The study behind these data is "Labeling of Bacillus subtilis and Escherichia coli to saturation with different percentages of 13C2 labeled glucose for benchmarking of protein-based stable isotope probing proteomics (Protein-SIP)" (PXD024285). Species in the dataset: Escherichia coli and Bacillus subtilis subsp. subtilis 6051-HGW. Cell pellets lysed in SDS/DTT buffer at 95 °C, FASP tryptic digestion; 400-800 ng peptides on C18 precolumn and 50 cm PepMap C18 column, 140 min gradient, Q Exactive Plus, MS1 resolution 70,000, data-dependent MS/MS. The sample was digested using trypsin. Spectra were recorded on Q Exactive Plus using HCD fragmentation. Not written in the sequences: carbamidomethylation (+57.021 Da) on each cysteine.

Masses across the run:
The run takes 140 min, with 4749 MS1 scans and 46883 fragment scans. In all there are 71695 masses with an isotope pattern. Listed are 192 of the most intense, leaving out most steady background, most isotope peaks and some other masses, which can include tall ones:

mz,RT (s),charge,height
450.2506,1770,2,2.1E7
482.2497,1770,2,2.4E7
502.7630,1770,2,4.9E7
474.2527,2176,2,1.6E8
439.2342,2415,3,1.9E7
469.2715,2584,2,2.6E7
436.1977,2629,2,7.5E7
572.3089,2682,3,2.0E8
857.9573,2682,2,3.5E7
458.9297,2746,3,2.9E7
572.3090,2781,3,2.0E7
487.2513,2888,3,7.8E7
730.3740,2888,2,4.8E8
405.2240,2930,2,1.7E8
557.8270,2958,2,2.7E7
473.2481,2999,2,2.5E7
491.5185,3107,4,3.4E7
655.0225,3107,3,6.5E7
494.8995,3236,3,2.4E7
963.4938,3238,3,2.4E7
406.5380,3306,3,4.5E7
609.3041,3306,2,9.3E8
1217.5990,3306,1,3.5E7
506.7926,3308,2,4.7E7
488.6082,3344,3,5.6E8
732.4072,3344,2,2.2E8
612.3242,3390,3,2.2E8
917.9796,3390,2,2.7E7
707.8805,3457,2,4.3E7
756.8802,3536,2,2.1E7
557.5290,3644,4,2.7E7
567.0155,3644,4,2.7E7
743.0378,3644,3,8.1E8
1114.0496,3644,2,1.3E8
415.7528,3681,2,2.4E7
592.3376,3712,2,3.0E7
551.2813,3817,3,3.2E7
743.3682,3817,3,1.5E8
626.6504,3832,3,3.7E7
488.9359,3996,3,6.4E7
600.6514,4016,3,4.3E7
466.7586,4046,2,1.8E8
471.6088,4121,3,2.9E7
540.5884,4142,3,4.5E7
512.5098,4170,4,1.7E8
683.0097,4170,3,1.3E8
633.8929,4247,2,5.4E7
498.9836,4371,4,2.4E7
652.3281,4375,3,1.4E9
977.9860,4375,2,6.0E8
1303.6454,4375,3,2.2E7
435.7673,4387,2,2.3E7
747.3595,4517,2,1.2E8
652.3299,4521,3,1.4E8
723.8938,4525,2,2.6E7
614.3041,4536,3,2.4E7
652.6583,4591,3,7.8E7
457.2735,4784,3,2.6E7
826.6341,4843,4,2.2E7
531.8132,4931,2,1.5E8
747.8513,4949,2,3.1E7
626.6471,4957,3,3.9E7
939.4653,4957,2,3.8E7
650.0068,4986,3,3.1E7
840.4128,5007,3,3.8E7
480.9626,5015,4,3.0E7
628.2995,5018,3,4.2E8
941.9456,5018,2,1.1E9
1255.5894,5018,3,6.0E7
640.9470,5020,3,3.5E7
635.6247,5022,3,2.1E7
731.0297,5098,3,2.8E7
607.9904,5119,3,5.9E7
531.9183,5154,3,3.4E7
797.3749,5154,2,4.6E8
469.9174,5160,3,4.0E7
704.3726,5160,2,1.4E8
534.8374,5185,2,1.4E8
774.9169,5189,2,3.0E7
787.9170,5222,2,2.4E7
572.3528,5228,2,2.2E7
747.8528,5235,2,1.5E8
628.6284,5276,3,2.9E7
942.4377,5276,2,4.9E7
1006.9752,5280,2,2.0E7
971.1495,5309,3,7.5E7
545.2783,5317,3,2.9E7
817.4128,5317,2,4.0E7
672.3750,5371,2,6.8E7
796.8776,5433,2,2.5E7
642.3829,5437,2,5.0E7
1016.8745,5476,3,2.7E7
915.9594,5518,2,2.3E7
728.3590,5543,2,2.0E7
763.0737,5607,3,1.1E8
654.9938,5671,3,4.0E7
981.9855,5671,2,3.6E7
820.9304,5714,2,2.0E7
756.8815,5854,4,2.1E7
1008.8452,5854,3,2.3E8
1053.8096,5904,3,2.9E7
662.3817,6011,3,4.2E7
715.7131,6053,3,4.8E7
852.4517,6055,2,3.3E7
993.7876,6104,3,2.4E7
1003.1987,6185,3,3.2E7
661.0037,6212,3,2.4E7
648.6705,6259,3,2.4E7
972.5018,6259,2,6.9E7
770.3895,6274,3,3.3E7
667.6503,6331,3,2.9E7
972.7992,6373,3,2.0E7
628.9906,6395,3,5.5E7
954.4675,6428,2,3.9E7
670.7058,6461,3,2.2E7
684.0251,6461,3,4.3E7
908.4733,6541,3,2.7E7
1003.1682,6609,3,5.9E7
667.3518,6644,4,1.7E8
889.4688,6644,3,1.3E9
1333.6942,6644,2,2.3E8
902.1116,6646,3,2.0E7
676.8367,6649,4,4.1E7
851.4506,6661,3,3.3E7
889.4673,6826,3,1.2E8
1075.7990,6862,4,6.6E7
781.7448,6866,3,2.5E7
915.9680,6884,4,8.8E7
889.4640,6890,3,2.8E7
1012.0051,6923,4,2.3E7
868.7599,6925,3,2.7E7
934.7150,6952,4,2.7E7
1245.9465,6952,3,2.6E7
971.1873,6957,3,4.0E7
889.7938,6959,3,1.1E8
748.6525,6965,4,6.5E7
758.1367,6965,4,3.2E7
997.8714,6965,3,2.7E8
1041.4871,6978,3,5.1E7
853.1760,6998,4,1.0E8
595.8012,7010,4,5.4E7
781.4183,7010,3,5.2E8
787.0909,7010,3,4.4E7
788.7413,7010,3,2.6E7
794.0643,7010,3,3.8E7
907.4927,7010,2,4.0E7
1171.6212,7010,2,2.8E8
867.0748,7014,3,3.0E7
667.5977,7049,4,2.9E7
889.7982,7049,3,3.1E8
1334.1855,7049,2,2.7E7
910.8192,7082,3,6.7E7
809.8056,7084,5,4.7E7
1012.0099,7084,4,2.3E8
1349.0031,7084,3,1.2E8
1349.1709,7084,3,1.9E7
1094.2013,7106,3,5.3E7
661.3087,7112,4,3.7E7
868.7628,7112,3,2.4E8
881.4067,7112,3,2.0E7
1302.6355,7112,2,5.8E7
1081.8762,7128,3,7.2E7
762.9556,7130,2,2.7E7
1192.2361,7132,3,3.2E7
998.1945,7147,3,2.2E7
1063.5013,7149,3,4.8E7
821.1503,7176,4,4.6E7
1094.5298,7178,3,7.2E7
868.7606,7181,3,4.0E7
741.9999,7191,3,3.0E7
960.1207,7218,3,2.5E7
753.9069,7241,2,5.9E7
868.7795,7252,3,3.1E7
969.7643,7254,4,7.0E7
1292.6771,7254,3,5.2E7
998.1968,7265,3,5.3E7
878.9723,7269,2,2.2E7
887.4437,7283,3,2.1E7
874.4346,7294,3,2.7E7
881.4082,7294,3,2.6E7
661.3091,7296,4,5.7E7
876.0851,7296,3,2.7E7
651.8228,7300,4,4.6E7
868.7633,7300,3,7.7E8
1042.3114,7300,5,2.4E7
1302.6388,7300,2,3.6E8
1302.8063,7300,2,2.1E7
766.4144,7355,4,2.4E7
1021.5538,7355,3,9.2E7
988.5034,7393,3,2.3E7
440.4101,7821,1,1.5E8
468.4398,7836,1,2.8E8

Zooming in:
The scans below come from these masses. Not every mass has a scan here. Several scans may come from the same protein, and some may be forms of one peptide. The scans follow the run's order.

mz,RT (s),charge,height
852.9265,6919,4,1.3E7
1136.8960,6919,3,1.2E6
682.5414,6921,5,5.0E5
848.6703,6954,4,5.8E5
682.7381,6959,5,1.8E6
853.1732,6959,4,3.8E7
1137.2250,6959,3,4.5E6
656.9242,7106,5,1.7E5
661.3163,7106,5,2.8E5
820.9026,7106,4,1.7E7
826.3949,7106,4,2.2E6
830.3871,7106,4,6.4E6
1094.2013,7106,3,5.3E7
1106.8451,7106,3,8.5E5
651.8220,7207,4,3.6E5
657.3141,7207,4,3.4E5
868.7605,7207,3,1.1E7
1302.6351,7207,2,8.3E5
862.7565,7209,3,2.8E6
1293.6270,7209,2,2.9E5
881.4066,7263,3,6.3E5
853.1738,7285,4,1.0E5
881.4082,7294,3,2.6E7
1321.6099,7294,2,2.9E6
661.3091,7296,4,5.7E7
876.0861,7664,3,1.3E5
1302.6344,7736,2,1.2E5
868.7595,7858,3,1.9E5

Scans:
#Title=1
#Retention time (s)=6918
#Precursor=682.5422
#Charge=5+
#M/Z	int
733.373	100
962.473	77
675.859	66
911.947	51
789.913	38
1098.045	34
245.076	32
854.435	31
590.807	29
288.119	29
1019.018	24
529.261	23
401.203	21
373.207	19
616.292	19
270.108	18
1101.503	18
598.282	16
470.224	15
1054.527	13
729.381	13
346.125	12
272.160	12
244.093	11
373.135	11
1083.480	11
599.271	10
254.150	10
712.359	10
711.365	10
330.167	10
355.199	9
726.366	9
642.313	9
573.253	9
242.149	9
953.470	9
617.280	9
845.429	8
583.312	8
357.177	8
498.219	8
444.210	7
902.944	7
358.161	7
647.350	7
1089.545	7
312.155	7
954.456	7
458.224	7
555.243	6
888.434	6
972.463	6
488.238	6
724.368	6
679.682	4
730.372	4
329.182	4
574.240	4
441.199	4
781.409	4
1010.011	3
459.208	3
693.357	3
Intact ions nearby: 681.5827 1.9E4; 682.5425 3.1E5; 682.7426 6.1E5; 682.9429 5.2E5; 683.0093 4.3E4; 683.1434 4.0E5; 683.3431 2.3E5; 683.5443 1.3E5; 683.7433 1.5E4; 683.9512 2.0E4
Ion assignments: int(LQ) 242.149 | int(QD) 244.093 | int(DE) 245.076 | int(ISA-H2O) 254.150 | b3-H2O 270.108 | int(ISA) 272.160 | b3 288.119 | int(TDL-H2O) 312.155 | int(LQS) 329.182 | int(TDL) 330.167 | int(TDE) 346.125 | int(DLQ) 357.177 | int(DEI) 358.161 | int(QDE) 373.135 | a4 373.207 | b4 401.203 | int(DLQS) 444.210 | int(TDLQ) 458.224 | int(LTDE) 459.208 | b5 529.261 | y10^2+ 590.807 | b6-H2O 598.282 | b6-NH3 599.271 | b6 616.292 | y11^2+ 647.350 | y12^2+ 675.859 | y18^3+ 679.682 | b7-H2O 711.365 | y13-H2O^2+ 724.368 | b7 729.381 | y13^2+ 733.373 | y14-NH3^2+ 781.409 | y14^2+ 789.913 | y15-H2O^2+ 845.429 | y15^2+ 854.435 | y16-H2O^2+ 902.944 | y16^2+ 911.947 | y17-H2O^2+ 953.470 | b9-H2O 954.456 | y17^2+ 962.473 | b9 972.463 | y18-H2O^2+ 1010.011 | y18^2+ 1019.018 | y19^2+ 1054.527 | y20-NH3^2+ 1089.545 | y20^2+ 1098.045 | b10 1101.503
Top hit: ATDLQSIQDEISALTDEIDGISNRTEFNGKK (99%)
Source protein: Flagellin (hag, P02968)

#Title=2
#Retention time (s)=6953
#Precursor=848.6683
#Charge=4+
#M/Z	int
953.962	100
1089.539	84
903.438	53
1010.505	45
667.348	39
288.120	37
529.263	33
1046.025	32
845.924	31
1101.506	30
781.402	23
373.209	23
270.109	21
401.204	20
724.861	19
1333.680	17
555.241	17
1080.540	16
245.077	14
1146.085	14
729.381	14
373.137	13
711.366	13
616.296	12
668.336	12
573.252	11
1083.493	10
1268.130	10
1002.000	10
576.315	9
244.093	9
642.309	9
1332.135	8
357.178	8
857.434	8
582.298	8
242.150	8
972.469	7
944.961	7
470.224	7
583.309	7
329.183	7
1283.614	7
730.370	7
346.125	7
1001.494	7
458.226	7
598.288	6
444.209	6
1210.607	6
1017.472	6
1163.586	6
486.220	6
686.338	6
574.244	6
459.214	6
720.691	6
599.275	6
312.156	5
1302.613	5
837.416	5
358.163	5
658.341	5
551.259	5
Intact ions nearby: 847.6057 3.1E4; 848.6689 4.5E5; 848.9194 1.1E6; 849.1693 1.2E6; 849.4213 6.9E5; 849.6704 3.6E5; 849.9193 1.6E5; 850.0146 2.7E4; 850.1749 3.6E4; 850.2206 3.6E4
Compared with scan 1, this peptide measures about 17.03 Da lighter. Recurring here: that scan's b3, b4, b5, b6, b7, b9 and b10. Shifted by that mass, divided by the ion's charge: scan 1's y10^2+ to 582.298, y12^2+ to 667.348, y13^2+ to 724.861, y14^2+ to 781.402, y15^2+ to 845.924.
Ion assignments: int(LQ) 242.150 | int(QD) 244.093 | int(DE) 245.077 | b3-H2O 270.109 | b3 288.120 | int(LQS) 329.183 | int(TDE) 346.125 | int(DLQ) 357.178 | int(DEI) 358.163 | int(QDE) 373.137 | a4 373.209 | b4 401.204 | int(DLQS) 444.209 | int(TDLQ) 458.226 | int(IQDE) 486.220 | b5 529.263 | y5 576.315 | y10^2+ 582.298 | b6-H2O 598.288 | b6-NH3 599.275 | b6 616.296 | y12-H2O^2+ 658.341 | y12^2+ 667.348 | b7-H2O 711.366 | y13^2+ 724.861 | b7 729.381 | y14^2+ 781.402 | y15-NH3^2+ 837.416 | y15^2+ 845.924 | b8 857.434 | y16^2+ 903.438 | y17-H2O^2+ 944.961 | y17^2+ 953.962 | b9 972.469 | y18-H2O^2+ 1001.494 | y18-NH3^2+ 1002.000 | y18^2+ 1010.505 | y19^2+ 1046.025 | y20-H2O^2+ 1080.540 | b10-H2O 1083.493 | y20^2+ 1089.539 | b10 1101.506 | y21^2+ 1146.085 | y10 1163.586 | y22^2+ 1210.607 | y23^2+ 1268.130 | b12-H2O 1283.614 | y24^2+ 1332.135 | y12 1333.680
Top hit: ATDLQSIQDEISALTDEIDGISNRTEFN[-17.0265]GKK (55%); or ATDLQSIQDEISALTDEIDGISN[-17.0265]RTEFNGKK (15%); or none of these (30%)
Same sequence; the site is what is uncertain.
Source protein: Flagellin (hag, P02968), if the peptide is right

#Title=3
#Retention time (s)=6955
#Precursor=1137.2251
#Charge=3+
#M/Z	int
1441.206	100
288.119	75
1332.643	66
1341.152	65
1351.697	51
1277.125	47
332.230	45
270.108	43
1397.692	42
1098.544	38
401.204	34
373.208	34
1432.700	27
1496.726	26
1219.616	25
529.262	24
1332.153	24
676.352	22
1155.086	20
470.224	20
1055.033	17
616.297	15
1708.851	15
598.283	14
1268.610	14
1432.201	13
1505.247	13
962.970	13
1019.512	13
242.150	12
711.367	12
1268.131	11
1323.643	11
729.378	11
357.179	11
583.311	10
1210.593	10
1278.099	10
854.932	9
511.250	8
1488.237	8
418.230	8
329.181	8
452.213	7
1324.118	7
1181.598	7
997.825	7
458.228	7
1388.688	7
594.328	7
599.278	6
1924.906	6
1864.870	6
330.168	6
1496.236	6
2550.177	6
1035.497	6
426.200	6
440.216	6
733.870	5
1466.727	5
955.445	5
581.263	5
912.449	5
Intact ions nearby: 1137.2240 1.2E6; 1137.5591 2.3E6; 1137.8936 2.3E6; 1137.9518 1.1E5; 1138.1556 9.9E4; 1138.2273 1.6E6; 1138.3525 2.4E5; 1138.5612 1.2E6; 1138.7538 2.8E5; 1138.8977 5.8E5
Against scan 1, this peptide measures about 0.98 Da heavier. Recurring here: that scan's b3, b4, b5, b6 and b7. Moved by the same mass, divided by the ion's charge: that scan's y12^2+ to 676.352, y13^2+ to 733.870, y15^2+ to 854.932, y16^2+ to 912.449, y17^2+ to 962.970.
Ion assignments: int(LQ) 242.150 | b3-H2O 270.108 | b3 288.119 | int(LQS) 329.181 | int(TDL) 330.168 | y3 332.230 | int(DLQ) 357.179 | a4 373.208 | b4 401.204 | int(TDLQ) 458.228 | b5-H2O 511.250 | b5 529.262 | y5 594.328 | b6-H2O 598.283 | b6 616.297 | y12^2+ 676.352 | b7-H2O 711.367 | b7 729.378 | y13^2+ 733.870 | y15^2+ 854.932 | y16^2+ 912.449 | b9-NH3 955.445 | y17^2+ 962.970 | y18^2+ 1019.512 | y19^2+ 1055.033 | y20^2+ 1098.544 | y21^2+ 1155.086 | y10 1181.598 | y22-H2O^2+ 1210.593 | y22^2+ 1219.616 | y23-H2O^2+ 1268.131 | y23-NH3^2+ 1268.610 | y23^2+ 1277.125 | y24-H2O^2+ 1332.153 | y24-NH3^2+ 1332.643 | y24^2+ 1341.152 | y12 1351.697 | y25-H2O^2+ 1388.688 | y25^2+ 1397.692 | y26-H2O^2+ 1432.201 | y26-NH3^2+ 1432.700 | y26^2+ 1441.206 | y13 1466.727 | y27-H2O^2+ 1496.236 | y27-NH3^2+ 1496.726 | y27^2+ 1505.247 | y15 1708.851
Top hit: ATDLQSIQDEISALTDEIDGISNRTEFN[+0.9840]GKK (98%)
Source protein: Flagellin (hag, P02968)

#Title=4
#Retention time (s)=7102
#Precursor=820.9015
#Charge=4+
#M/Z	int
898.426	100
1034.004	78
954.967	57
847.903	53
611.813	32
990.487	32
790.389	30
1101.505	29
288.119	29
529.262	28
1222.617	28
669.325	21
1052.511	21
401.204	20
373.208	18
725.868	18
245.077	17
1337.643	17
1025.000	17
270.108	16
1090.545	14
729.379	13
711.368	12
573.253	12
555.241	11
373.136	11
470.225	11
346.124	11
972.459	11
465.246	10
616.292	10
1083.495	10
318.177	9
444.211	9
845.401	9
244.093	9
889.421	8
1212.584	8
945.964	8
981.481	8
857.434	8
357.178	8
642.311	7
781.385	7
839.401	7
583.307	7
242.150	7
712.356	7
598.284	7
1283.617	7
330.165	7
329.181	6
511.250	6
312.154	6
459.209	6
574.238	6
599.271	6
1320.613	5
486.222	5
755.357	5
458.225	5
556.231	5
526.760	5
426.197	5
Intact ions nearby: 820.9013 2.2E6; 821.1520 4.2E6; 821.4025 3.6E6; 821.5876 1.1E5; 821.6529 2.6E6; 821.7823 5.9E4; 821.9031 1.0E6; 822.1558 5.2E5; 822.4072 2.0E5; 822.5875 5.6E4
Against scan 1, this peptide measures about 128.10 Da lighter. Recurring here: that scan's b3, b4, b5, b6, b7, b9 and b10. Shifted by that mass, divided by the ion's charge: that scan's y10^2+ to 526.760 (y9^2+ here), y11^2+ to 583.307 (y10^2+ here), y12^2+ to 611.813 (y11^2+ here), y13^2+ to 669.325 (y12^2+ here), y14^2+ to 725.868 (y13^2+ here).
Ion assignments: int(LQ) 242.150 | int(QD) 244.093 | int(DE) 245.077 | b3-H2O 270.108 | b3 288.119 | int(TDL-H2O) 312.154 | y3 318.177 | int(LQS) 329.181 | int(TDL) 330.165 | int(TDE) 346.124 | int(DLQ) 357.178 | int(QDE) 373.136 | a4 373.208 | b4 401.204 | int(DLQS) 444.211 | int(TDLQ) 458.225 | int(LTDE) 459.209 | y4 465.246 | int(IQDE) 486.222 | b5-H2O 511.250 | y9^2+ 526.760 | b5 529.262 | y10^2+ 583.307 | b6-H2O 598.284 | b6-NH3 599.271 | y11^2+ 611.813 | b6 616.292 | y12^2+ 669.325 | b7-H2O 711.368 | b7-NH3 712.356 | y13^2+ 725.868 | b7 729.379 | y14-H2O^2+ 781.385 | y14^2+ 790.389 | y15^2+ 847.903 | b8 857.434 | y16-H2O^2+ 889.421 | y16^2+ 898.426 | y17-H2O^2+ 945.964 | y17^2+ 954.967 | b9 972.459 | y18-H2O^2+ 981.481 | y18^2+ 990.487 | y19-H2O^2+ 1025.000 | y19^2+ 1034.004 | y9 1052.511 | b10-H2O 1083.495 | y20^2+ 1090.545 | b10 1101.505 | y22^2+ 1212.584 | y11 1222.617 | b12-H2O 1283.617 | y12-NH3 1320.613 | y12 1337.643
Top hit: ATDLQSIQDEISALTDEIDGISNRTEFNGK (99%)
Source protein: Flagellin (hag, P02968)

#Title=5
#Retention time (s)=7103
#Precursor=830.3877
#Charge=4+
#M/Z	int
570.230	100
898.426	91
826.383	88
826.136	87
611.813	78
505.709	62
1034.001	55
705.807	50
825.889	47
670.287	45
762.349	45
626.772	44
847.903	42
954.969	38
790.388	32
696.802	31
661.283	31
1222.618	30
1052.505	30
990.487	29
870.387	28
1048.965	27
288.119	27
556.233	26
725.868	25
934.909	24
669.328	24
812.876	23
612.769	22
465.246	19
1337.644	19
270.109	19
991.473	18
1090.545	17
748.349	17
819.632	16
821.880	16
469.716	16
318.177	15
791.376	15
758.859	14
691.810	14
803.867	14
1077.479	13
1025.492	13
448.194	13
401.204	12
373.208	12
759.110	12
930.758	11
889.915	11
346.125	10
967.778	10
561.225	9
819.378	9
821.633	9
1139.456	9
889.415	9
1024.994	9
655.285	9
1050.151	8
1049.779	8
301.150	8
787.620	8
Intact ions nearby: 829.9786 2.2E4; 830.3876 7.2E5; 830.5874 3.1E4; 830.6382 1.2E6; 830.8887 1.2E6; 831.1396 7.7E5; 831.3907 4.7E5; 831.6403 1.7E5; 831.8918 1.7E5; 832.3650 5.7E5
Ion assignments: -
Top hit: no peptide assigned

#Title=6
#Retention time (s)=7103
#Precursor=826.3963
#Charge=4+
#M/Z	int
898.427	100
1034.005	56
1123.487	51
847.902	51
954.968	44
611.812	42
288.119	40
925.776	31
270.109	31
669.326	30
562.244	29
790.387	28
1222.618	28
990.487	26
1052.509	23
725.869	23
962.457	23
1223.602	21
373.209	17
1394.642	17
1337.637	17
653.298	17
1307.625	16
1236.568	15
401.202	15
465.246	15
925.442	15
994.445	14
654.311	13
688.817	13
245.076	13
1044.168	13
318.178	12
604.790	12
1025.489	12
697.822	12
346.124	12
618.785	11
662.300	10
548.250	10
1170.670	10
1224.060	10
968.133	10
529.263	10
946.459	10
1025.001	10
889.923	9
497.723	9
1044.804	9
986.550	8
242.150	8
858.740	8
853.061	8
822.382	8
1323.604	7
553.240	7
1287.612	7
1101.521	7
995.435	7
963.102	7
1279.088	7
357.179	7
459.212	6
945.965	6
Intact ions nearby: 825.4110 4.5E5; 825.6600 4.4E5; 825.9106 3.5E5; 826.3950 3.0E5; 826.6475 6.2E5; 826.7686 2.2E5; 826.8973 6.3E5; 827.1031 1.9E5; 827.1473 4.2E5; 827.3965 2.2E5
Compared with scan 4, this peptide measures about 21.98 Da heavier. Shared peaks include that scan's y12^2+, y13^2+, y14^2+, y15^2+, y16^2+, y17^2+, y18^2+ and y19^2+. Moved by the same mass: that scan's b9 to 994.445, b10 to 1123.487.
Ion assignments: int(LQ) 242.150 | int(DE) 245.076 | b3-H2O 270.109 | b3 288.119 | y3 318.178 | int(TDE) 346.124 | int(DLQ) 357.179 | a4 373.209 | b4 401.202 | int(LTDE) 459.212 | y4 465.246 | b5 529.263 | y11^2+ 611.812 | y12^2+ 669.326 | y13^2+ 725.869 | y14^2+ 790.387 | y15^2+ 847.902 | y23^3+ 858.740 | y16^2+ 898.427 | y25^3+ 925.442 | y25^3+ isotope 925.776 | y17-H2O^2+ 945.965 | y17-NH3^2+ 946.459 | y17^2+ 954.968 | y26^3+ 968.133 | y18^2+ 990.487 | b9 994.445 | y19-H2O^2+ 1025.001 | y19-NH3^2+ 1025.489 | y19^2+ 1034.005 | y28^3+ 1044.168 | y9 1052.509 | p^3+ 1101.521 | b10 1123.487 | y11 1222.618 | b11 1236.568 | y23-NH3^2+ 1279.088 | y23^2+ 1287.612 | b12 1323.604 | y12 1337.637 | b13 1394.642
Top hit: ATDLQSIQDEISALTDEIDGISNRTEFNGK with a sodium ion in place of a proton (+21.982 Da); the site is not settled (90%)
Source protein: Flagellin (hag, P02968)

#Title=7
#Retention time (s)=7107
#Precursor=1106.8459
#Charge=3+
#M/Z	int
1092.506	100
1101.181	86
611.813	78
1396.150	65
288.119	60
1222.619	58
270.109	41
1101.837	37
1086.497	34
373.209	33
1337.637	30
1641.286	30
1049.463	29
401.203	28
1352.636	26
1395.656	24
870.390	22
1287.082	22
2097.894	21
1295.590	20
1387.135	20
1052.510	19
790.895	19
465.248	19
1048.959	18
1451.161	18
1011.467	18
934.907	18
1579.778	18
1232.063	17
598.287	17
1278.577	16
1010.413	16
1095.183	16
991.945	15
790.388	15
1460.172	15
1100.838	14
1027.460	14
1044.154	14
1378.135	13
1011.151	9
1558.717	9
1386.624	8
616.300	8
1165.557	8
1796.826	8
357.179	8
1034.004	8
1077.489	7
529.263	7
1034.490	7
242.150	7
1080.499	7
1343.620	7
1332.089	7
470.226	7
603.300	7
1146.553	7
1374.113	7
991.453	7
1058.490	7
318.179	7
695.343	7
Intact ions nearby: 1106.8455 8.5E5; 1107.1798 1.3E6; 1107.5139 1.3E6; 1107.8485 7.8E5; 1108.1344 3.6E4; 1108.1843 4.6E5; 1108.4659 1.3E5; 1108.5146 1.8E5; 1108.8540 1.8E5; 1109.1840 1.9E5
Ion assignments: int(LQ) 242.150 | b3-H2O 270.109 | b3 288.119 | y3 318.179 | int(DLQ) 357.179 | a4 373.209 | b4 401.203 | y4 465.248 | b5 529.263 | b6-H2O 598.287 | y11-NH3^2+ 603.300 | y11^2+ 611.813 | b6 616.300 | y6 695.343 | y14^2+ 790.388 | y14^2+ isotope 790.895 | y27^3+ 1011.151 | y19^2+ 1034.004 | y9-H2O 1034.490 | y9 1052.510 | p-H2O^3+ 1100.838 | p-NH3^3+ 1101.181 | y11 1222.619 | y23-NH3^2+ 1287.082 | y23^2+ 1295.590 | y12 1337.637 | y24-NH3^2+ 1343.620 | y25-H2O^2+ 1386.624 | y25-NH3^2+ 1387.135 | y25^2+ 1395.656 | y25^2+ isotope 1396.150 | y26-NH3^2+ 1451.161 | y14 1579.778
Top hit: ATDLQSIQDEISALTDEIDGISNRTEFNGK, carrying a calcium ion in place of two protons (+37.947 Da) at an undetermined site (40%); or none of these (60%)
Source protein: Flagellin (hag, P02968), if the peptide is right

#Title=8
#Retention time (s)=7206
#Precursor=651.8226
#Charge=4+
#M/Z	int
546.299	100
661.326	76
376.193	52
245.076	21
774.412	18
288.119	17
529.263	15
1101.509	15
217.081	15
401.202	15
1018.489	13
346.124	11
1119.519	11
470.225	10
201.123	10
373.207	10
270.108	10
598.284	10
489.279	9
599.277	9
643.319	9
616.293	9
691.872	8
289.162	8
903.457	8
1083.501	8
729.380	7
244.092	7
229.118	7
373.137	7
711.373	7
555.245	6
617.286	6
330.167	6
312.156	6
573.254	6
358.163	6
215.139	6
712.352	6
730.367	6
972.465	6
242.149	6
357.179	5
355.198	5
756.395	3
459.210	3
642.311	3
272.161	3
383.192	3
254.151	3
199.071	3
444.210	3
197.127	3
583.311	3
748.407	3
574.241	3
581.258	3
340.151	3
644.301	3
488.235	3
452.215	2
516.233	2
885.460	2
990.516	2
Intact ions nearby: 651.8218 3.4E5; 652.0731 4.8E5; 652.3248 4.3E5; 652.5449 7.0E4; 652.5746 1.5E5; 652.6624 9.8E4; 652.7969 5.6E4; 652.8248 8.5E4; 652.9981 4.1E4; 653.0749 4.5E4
Relative to scan 4, the neutral mass is about 676.32 Da lighter. Recurring here: scan 4's b3, b4, b5, b6, b7, b9 and b10. Shifted by that mass: scan 4's y9 to 376.193 (y3 here), y11 to 546.299 (y5 here), y12 to 661.326 (y6 here).
Ion assignments: int(LT-H2O) 197.127 | int(TD-H2O) 199.071 | int(SI) 201.123 | int(LT) 215.139 | int(TD) 217.081 | int(DL) 229.118 | int(LQ) 242.149 | int(QD) 244.092 | int(DE) 245.076 | int(ISA-H2O) 254.151 | b3-H2O 270.108 | int(ISA) 272.161 | b3 288.119 | y2 289.162 | int(TDL-H2O) 312.156 | int(TDL) 330.167 | int(DEI-H2O) 340.151 | int(TDE) 346.124 | int(DLQ) 357.179 | int(DEI) 358.163 | int(QDE) 373.137 | a4 373.207 | y3 376.193 | b4-H2O 383.192 | b4 401.202 | int(DLQS) 444.210 | int(LTDE) 459.210 | y4 489.279 | b5 529.263 | y5 546.299 | b6-H2O 598.284 | b6 616.293 | y6-H2O 643.319 | y6-NH3 644.301 | y6 661.326 | b7-H2O 711.373 | b7-NH3 712.352 | b7 729.380 | y7-H2O 756.395 | y7 774.412 | y8 903.457 | b9 972.465 | y9 1018.489 | b10-H2O 1083.501 | b10 1101.509 | y10 1119.519
Top hit: ATDLQSIQDEISALTDEIDGISNR (99%)
Source protein: Flagellin (hag, P02968)

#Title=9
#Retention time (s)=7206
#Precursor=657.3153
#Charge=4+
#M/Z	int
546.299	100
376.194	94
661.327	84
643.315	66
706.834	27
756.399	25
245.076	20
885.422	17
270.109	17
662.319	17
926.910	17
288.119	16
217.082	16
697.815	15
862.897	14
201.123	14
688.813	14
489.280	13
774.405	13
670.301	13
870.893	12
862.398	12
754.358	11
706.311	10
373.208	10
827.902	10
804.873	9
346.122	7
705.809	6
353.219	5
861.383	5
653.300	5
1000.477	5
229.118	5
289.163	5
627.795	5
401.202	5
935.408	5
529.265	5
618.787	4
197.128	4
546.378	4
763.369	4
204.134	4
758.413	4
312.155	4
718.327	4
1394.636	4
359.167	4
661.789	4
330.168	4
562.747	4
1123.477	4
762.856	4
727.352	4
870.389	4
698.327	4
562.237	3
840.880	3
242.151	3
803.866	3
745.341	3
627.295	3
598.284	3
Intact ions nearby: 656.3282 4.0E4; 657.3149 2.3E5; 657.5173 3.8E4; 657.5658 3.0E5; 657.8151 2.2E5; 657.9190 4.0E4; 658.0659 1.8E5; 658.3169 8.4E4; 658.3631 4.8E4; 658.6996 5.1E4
Ion assignments: -
Top hit: unidentified

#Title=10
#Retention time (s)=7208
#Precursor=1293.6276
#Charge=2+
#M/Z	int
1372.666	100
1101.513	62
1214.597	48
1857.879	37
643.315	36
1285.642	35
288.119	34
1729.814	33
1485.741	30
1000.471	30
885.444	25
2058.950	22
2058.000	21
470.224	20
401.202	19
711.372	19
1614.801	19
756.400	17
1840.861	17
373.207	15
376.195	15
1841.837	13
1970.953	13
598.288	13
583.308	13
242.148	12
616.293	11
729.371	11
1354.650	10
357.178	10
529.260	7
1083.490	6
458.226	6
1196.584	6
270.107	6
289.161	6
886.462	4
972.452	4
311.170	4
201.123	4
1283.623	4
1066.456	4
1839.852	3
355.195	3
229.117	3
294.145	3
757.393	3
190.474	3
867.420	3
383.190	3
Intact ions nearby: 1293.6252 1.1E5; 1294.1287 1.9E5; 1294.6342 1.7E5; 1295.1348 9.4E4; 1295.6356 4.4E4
Compared with scan 8, this peptide measures about 18.02 Da lighter. Shared peaks include that scan's b4, b5, b6, b7, b9, b10, y2 and y3. Shifted by that mass: that scan's y6 to 643.315, y7 to 756.400, y8 to 885.444, y9 to 1000.471.
Ion assignments: int(SI) 201.123 | int(DL) 229.117 | int(LQ) 242.148 | b3-H2O 270.107 | b3 288.119 | y2 289.161 | int(DLQ) 357.178 | a4 373.207 | y3 376.195 | b4-H2O 383.190 | b4 401.202 | int(TDLQ) 458.226 | b5 529.260 | b6-H2O 598.288 | b6 616.293 | y6 643.315 | b7-H2O 711.372 | b7 729.371 | y7 756.400 | y8-H2O 867.420 | y8 885.444 | b9 972.452 | y9 1000.471 | b10-H2O 1083.490 | b10 1101.513 | b11-H2O 1196.584 | b11 1214.597 | b12-H2O 1283.623 | y12 1285.642 | b13-H2O 1354.650 | b13 1372.666 | b14 1485.741 | y15 1614.801 | y16 1729.814 | y17-H2O 1839.852 | y17-NH3 1840.861 | y17 1857.879 | y18 1970.953 | y19 2058.000
Top hit: ATDLQSIQDEISALTDEID[-18.0106]GISNR (85%); or none of these (15%)
Source protein: Flagellin (hag, P02968)

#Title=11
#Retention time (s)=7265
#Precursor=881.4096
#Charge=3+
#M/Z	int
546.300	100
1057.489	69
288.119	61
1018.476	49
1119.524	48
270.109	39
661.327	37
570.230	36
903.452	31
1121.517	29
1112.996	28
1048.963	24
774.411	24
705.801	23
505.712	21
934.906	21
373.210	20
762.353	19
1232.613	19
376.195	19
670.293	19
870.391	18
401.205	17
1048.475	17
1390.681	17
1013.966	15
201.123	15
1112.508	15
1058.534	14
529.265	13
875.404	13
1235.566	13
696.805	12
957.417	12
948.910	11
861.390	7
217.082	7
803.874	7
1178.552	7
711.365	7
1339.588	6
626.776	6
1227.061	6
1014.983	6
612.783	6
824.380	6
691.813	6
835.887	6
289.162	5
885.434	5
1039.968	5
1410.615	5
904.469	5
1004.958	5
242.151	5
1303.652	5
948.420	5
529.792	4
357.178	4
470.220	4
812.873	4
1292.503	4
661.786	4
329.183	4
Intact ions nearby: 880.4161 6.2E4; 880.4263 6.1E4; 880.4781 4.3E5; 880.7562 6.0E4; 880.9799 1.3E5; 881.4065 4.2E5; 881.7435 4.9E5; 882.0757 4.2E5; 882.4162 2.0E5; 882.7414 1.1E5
Relative to scan 8, this peptide measures about 37.95 Da heavier. Shared peaks include that scan's y2, y3, y5, y6, y7, y8, y9 and y10.
Ion assignments: int(SI) 201.123 | int(TD) 217.082 | int(LQ) 242.151 | b3-H2O 270.109 | b3 288.119 | y2 289.162 | int(LQS) 329.183 | int(DLQ) 357.178 | a4 373.210 | y3 376.195 | b4 401.205 | b5 529.265 | y5 546.300 | y6 661.327 | b7-H2O 711.365 | y7 774.411 | y15^2+ 835.887 | p-H2O^3+ 875.404 | y8-H2O 885.434 | y8 903.452 | y17-H2O^2+ 948.420 | y17-NH3^2+ 948.910 | y17^2+ 957.417 | y18-H2O^2+ 1004.958 | y18^2+ 1013.966 | y9 1018.476 | y19-H2O^2+ 1048.475 | y19-NH3^2+ 1048.963 | y19^2+ 1057.489 | y20-H2O^2+ 1112.508 | y20-NH3^2+ 1112.996 | y10 1119.524 | y20^2+ 1121.517 | y22-NH3^2+ 1227.061 | y11 1232.613 | y22^2+ 1235.566 | y12 1303.652 | b12 1339.588 | y13 1390.681 | b13 1410.615
Top hit: ATDLQSIQDEISALTDEIDGISNR, carrying a calcium ion in place of two protons (+37.947 Da) at an undetermined site (90%)
Source protein: Flagellin (hag, P02968)

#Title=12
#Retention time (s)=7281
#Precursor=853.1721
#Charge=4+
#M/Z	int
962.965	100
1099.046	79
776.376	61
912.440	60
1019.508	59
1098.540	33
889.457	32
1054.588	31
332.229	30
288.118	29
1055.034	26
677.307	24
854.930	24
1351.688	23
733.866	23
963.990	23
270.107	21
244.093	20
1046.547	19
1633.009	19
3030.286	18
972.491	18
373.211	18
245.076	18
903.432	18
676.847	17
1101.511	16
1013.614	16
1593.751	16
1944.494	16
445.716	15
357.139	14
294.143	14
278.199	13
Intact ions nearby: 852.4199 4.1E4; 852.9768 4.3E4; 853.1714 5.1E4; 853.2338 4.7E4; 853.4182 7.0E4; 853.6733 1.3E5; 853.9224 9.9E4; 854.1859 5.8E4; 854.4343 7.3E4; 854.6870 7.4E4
Same neutral mass as scan 3, in a different charge state, but 5 min later. Shared peaks include scan 3's y12, y13^2+, y15^2+, y16^2+, y17^2+, y18^2+, y19^2+ and y20^2+.
Ion assignments: int(QD) 244.093 | int(DE) 245.076 | b3-H2O 270.107 | b3 288.118 | y3 332.229 | int(SALT) 373.211 | y13^2+ 733.866 | y15^2+ 854.930 | y16-H2O^2+ 903.432 | y16^2+ 912.440 | y17^2+ 962.965 | y18^2+ 1019.508 | y19^2+ 1055.034 | y20^2+ 1098.540 | y20^2+ isotope 1099.046 | b10 1101.511 | y12 1351.688
Top hit: ATDLQSIQDEISALTDEIDGISNRTEFN[+0.9840]GKK (85%); or ATDLQSIQDEISALTDEIDGISN[+0.9840]RTEFNGKK (5%)
Same sequence; the site is what is uncertain.
Source protein: Flagellin (hag, P02968)

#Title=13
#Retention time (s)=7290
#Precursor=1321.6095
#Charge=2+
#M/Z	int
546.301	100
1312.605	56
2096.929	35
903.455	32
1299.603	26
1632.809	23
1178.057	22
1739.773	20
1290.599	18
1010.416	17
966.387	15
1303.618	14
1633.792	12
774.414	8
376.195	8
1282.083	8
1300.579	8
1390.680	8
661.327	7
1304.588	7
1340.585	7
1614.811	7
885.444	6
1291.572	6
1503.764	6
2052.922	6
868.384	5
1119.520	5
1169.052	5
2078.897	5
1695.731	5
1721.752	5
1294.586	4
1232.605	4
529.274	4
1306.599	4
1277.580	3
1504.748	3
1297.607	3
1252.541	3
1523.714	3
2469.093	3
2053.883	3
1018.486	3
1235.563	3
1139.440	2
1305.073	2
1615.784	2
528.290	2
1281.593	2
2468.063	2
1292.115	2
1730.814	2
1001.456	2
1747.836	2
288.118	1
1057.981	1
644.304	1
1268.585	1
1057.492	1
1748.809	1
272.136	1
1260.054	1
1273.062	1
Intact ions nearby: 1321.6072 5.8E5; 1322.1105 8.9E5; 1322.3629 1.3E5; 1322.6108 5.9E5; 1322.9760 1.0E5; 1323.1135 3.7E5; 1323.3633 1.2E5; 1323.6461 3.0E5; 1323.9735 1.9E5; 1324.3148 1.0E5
The same neutral mass as scan 11, at another charge and at about the same time. A modification may sit on another residue here, which would move the fragments between the two sites. Recurring here: scan 11's y7, y8, y9, y10, y11, y13, y19^2+ and y22^2+.
Ion assignments: y2-NH3 272.136 | b3 288.118 | y3 376.195 | y5-H2O 528.290 | y5-NH3 529.274 | y5 546.301 | y6-NH3 644.304 | y6 661.327 | y7 774.414 | y8-H2O 885.444 | y8 903.455 | y9-NH3 1001.456 | b9 1010.416 | y9 1018.486 | y19^2+ 1057.492 | y10 1119.520 | b10 1139.440 | y21-H2O^2+ 1169.052 | y21^2+ 1178.057 | y11 1232.605 | y22^2+ 1235.563 | b11 1252.541 | y23-NH3^2+ 1277.580 | p-H2O^2+ 1312.605 | y13 1390.680 | y14 1503.764 | b14 1523.714 | y15-H2O 1614.811 | y15-NH3 1615.784 | y15 1632.809 | b16-H2O 1721.752 | b16 1739.773 | b19-H2O 2078.897 | b19 2096.929 | b23 2468.063
Top hit: ATDLQSIQDEISALTDEIDGISNR, carrying a calcium ion in place of two protons (+37.947 Da) at an undetermined site (90%)
Source protein: Flagellin (hag, P02968)

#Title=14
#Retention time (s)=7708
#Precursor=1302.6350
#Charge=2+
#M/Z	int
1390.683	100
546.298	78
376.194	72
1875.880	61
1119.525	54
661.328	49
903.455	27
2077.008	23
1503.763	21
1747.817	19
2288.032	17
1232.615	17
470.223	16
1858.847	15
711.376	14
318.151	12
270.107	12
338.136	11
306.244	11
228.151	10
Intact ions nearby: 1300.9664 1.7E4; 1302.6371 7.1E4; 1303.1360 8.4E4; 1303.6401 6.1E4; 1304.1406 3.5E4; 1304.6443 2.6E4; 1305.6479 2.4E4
Same neutral mass as scan 8, at another charge, but 8 min later. Recurring here: scan 8's y3, y5, y6, y8 and y10.
Ion assignments: b3-H2O 270.107 | y3 376.194 | y5 546.298 | y6 661.328 | b7-H2O 711.376 | y8 903.455 | y10 1119.525 | y11 1232.615 | y13 1390.683 | y14 1503.763 | y16 1747.817 | y17-NH3 1858.847 | y17 1875.880
Top hit: ATDLQSIQDEISALTDEIDGISNR (90%)
Source protein: Flagellin (hag, P02968)

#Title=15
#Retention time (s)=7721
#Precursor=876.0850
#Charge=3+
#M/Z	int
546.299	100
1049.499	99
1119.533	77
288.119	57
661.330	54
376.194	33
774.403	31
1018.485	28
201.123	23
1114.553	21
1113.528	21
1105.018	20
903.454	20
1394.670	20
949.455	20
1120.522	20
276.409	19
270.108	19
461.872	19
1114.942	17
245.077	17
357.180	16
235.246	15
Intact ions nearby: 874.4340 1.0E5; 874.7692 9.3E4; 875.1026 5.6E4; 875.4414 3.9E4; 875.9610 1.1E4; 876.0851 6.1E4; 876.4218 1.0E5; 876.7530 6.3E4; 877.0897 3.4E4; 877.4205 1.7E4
Ion assignments: int(SI) 201.123 | int(DE) 245.077 | b3-H2O 270.108 | b3 288.119 | int(DLQ) 357.180 | y3 376.194 | y5 546.299 | y6 661.330 | y7 774.403 | y8 903.454 | y17^2+ 949.455 | y9 1018.485 | y19^2+ 1049.499 | y20-NH3^2+ 1105.018 | y20^2+ 1113.528 | y10 1119.533
Top hit: ATDLQSIQDEISALTDEIDGISNR plus a sodium ion in place of a proton (+21.982 Da), site not determined (40%); or none of these (60%)
Source protein: Flagellin (hag, P02968), if the peptide is right

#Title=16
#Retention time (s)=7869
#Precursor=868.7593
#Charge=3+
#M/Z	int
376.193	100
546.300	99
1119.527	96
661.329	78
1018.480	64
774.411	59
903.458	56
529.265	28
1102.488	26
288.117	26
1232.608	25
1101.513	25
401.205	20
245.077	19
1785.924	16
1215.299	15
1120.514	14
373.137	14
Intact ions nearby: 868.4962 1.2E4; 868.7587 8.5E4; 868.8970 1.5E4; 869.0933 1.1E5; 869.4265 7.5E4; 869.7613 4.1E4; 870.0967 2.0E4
Same neutral mass as scan 14, in a different charge state, but 3 min later. Recurring here: scan 14's y3, y5, y6, y8, y10 and y11.
Ion assignments: int(DE) 245.077 | b3 288.117 | int(QDE) 373.137 | y3 376.193 | b4 401.205 | b5 529.265 | y5 546.300 | y6 661.329 | y7 774.411 | y8 903.458 | y9 1018.480 | b10 1101.513 | y10-NH3 1102.488 | y10 1119.527 | y11 1232.608
Top hit: ATDLQSIQDEISALTDEIDGISNR (99%)
Source protein: Flagellin (hag, P02968)

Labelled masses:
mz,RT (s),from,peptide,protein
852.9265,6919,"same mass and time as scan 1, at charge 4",ATDLQSIQDEISALTDEIDGISNRTEFNGKK,hag
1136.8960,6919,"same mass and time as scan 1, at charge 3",ATDLQSIQDEISALTDEIDGISNRTEFNGKK,hag
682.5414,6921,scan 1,ATDLQSIQDEISALTDEIDGISNRTEFNGKK,hag
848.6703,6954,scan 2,ATDLQSIQDEISALTDEIDGISNRTEFN[-17.0265]GKK (uncertain),"hag, if the peptide is right"
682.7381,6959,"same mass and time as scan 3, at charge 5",ATDLQSIQDEISALTDEIDGISNRTEFN[+0.9840]GKK,hag
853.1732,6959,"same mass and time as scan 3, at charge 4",ATDLQSIQDEISALTDEIDGISNRTEFN[+0.9840]GKK,hag
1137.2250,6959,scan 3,ATDLQSIQDEISALTDEIDGISNRTEFN[+0.9840]GKK,hag
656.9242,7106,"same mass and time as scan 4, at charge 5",ATDLQSIQDEISALTDEIDGISNRTEFNGK,hag
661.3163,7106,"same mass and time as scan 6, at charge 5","ATDLQSIQDEISALTDEIDGISNRTEFNGK and a sodium ion in place of a proton (+21.982 Da), position not fixed by the fragments",hag
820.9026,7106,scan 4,ATDLQSIQDEISALTDEIDGISNRTEFNGK,hag
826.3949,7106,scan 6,"ATDLQSIQDEISALTDEIDGISNRTEFNGK, carrying a sodium ion in place of a proton (+21.982 Da) at an undetermined site",hag
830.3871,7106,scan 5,unknown,-
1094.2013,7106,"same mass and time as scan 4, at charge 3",ATDLQSIQDEISALTDEIDGISNRTEFNGK,hag
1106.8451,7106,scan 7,ATDLQSIQDEISALTDEIDGISNRTEFNGK with a calcium ion in place of two protons (+37.947 Da) (unlocalised) (only a guess),"hag, if the peptide is right"
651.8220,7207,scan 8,ATDLQSIQDEISALTDEIDGISNR,hag
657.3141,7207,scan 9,unknown,-
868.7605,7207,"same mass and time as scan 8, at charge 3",ATDLQSIQDEISALTDEIDGISNR,hag
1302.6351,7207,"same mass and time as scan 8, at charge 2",ATDLQSIQDEISALTDEIDGISNR,hag
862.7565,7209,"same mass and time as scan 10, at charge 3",ATDLQSIQDEISALTDEID[-18.0106]GISNR,hag
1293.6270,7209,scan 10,ATDLQSIQDEISALTDEID[-18.0106]GISNR,hag
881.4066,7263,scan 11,ATDLQSIQDEISALTDEIDGISNR with a calcium ion in place of two protons (+37.947 Da); the site is not settled,hag
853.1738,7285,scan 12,ATDLQSIQDEISALTDEIDGISNRTEFN[+0.9840]GKK (site uncertain),hag
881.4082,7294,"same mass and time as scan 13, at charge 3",ATDLQSIQDEISALTDEIDGISNR + a calcium ion in place of two protons (+37.947 Da) (site open),hag
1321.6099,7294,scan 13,"ATDLQSIQDEISALTDEIDGISNR and a calcium ion in place of two protons (+37.947 Da), position not fixed by the fragments",hag
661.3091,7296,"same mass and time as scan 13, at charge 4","ATDLQSIQDEISALTDEIDGISNR plus a calcium ion in place of two protons (+37.947 Da), site not determined",hag
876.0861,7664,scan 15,ATDLQSIQDEISALTDEIDGISNR with a sodium ion in place of a proton (+21.982 Da); the site is not settled (only a guess),"hag, if the peptide is right"
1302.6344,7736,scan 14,ATDLQSIQDEISALTDEIDGISNR,hag
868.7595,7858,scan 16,ATDLQSIQDEISALTDEIDGISNR,hag

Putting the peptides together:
- Scans 1, 3, 4, 6, 8, 10, 11, 12, 13, 14 and 16: 3 peptides of Flagellin (hag, P02968). These scans cover residues 106-136 of its 304 residues. Scans 2, 7 and 15 may belong here too.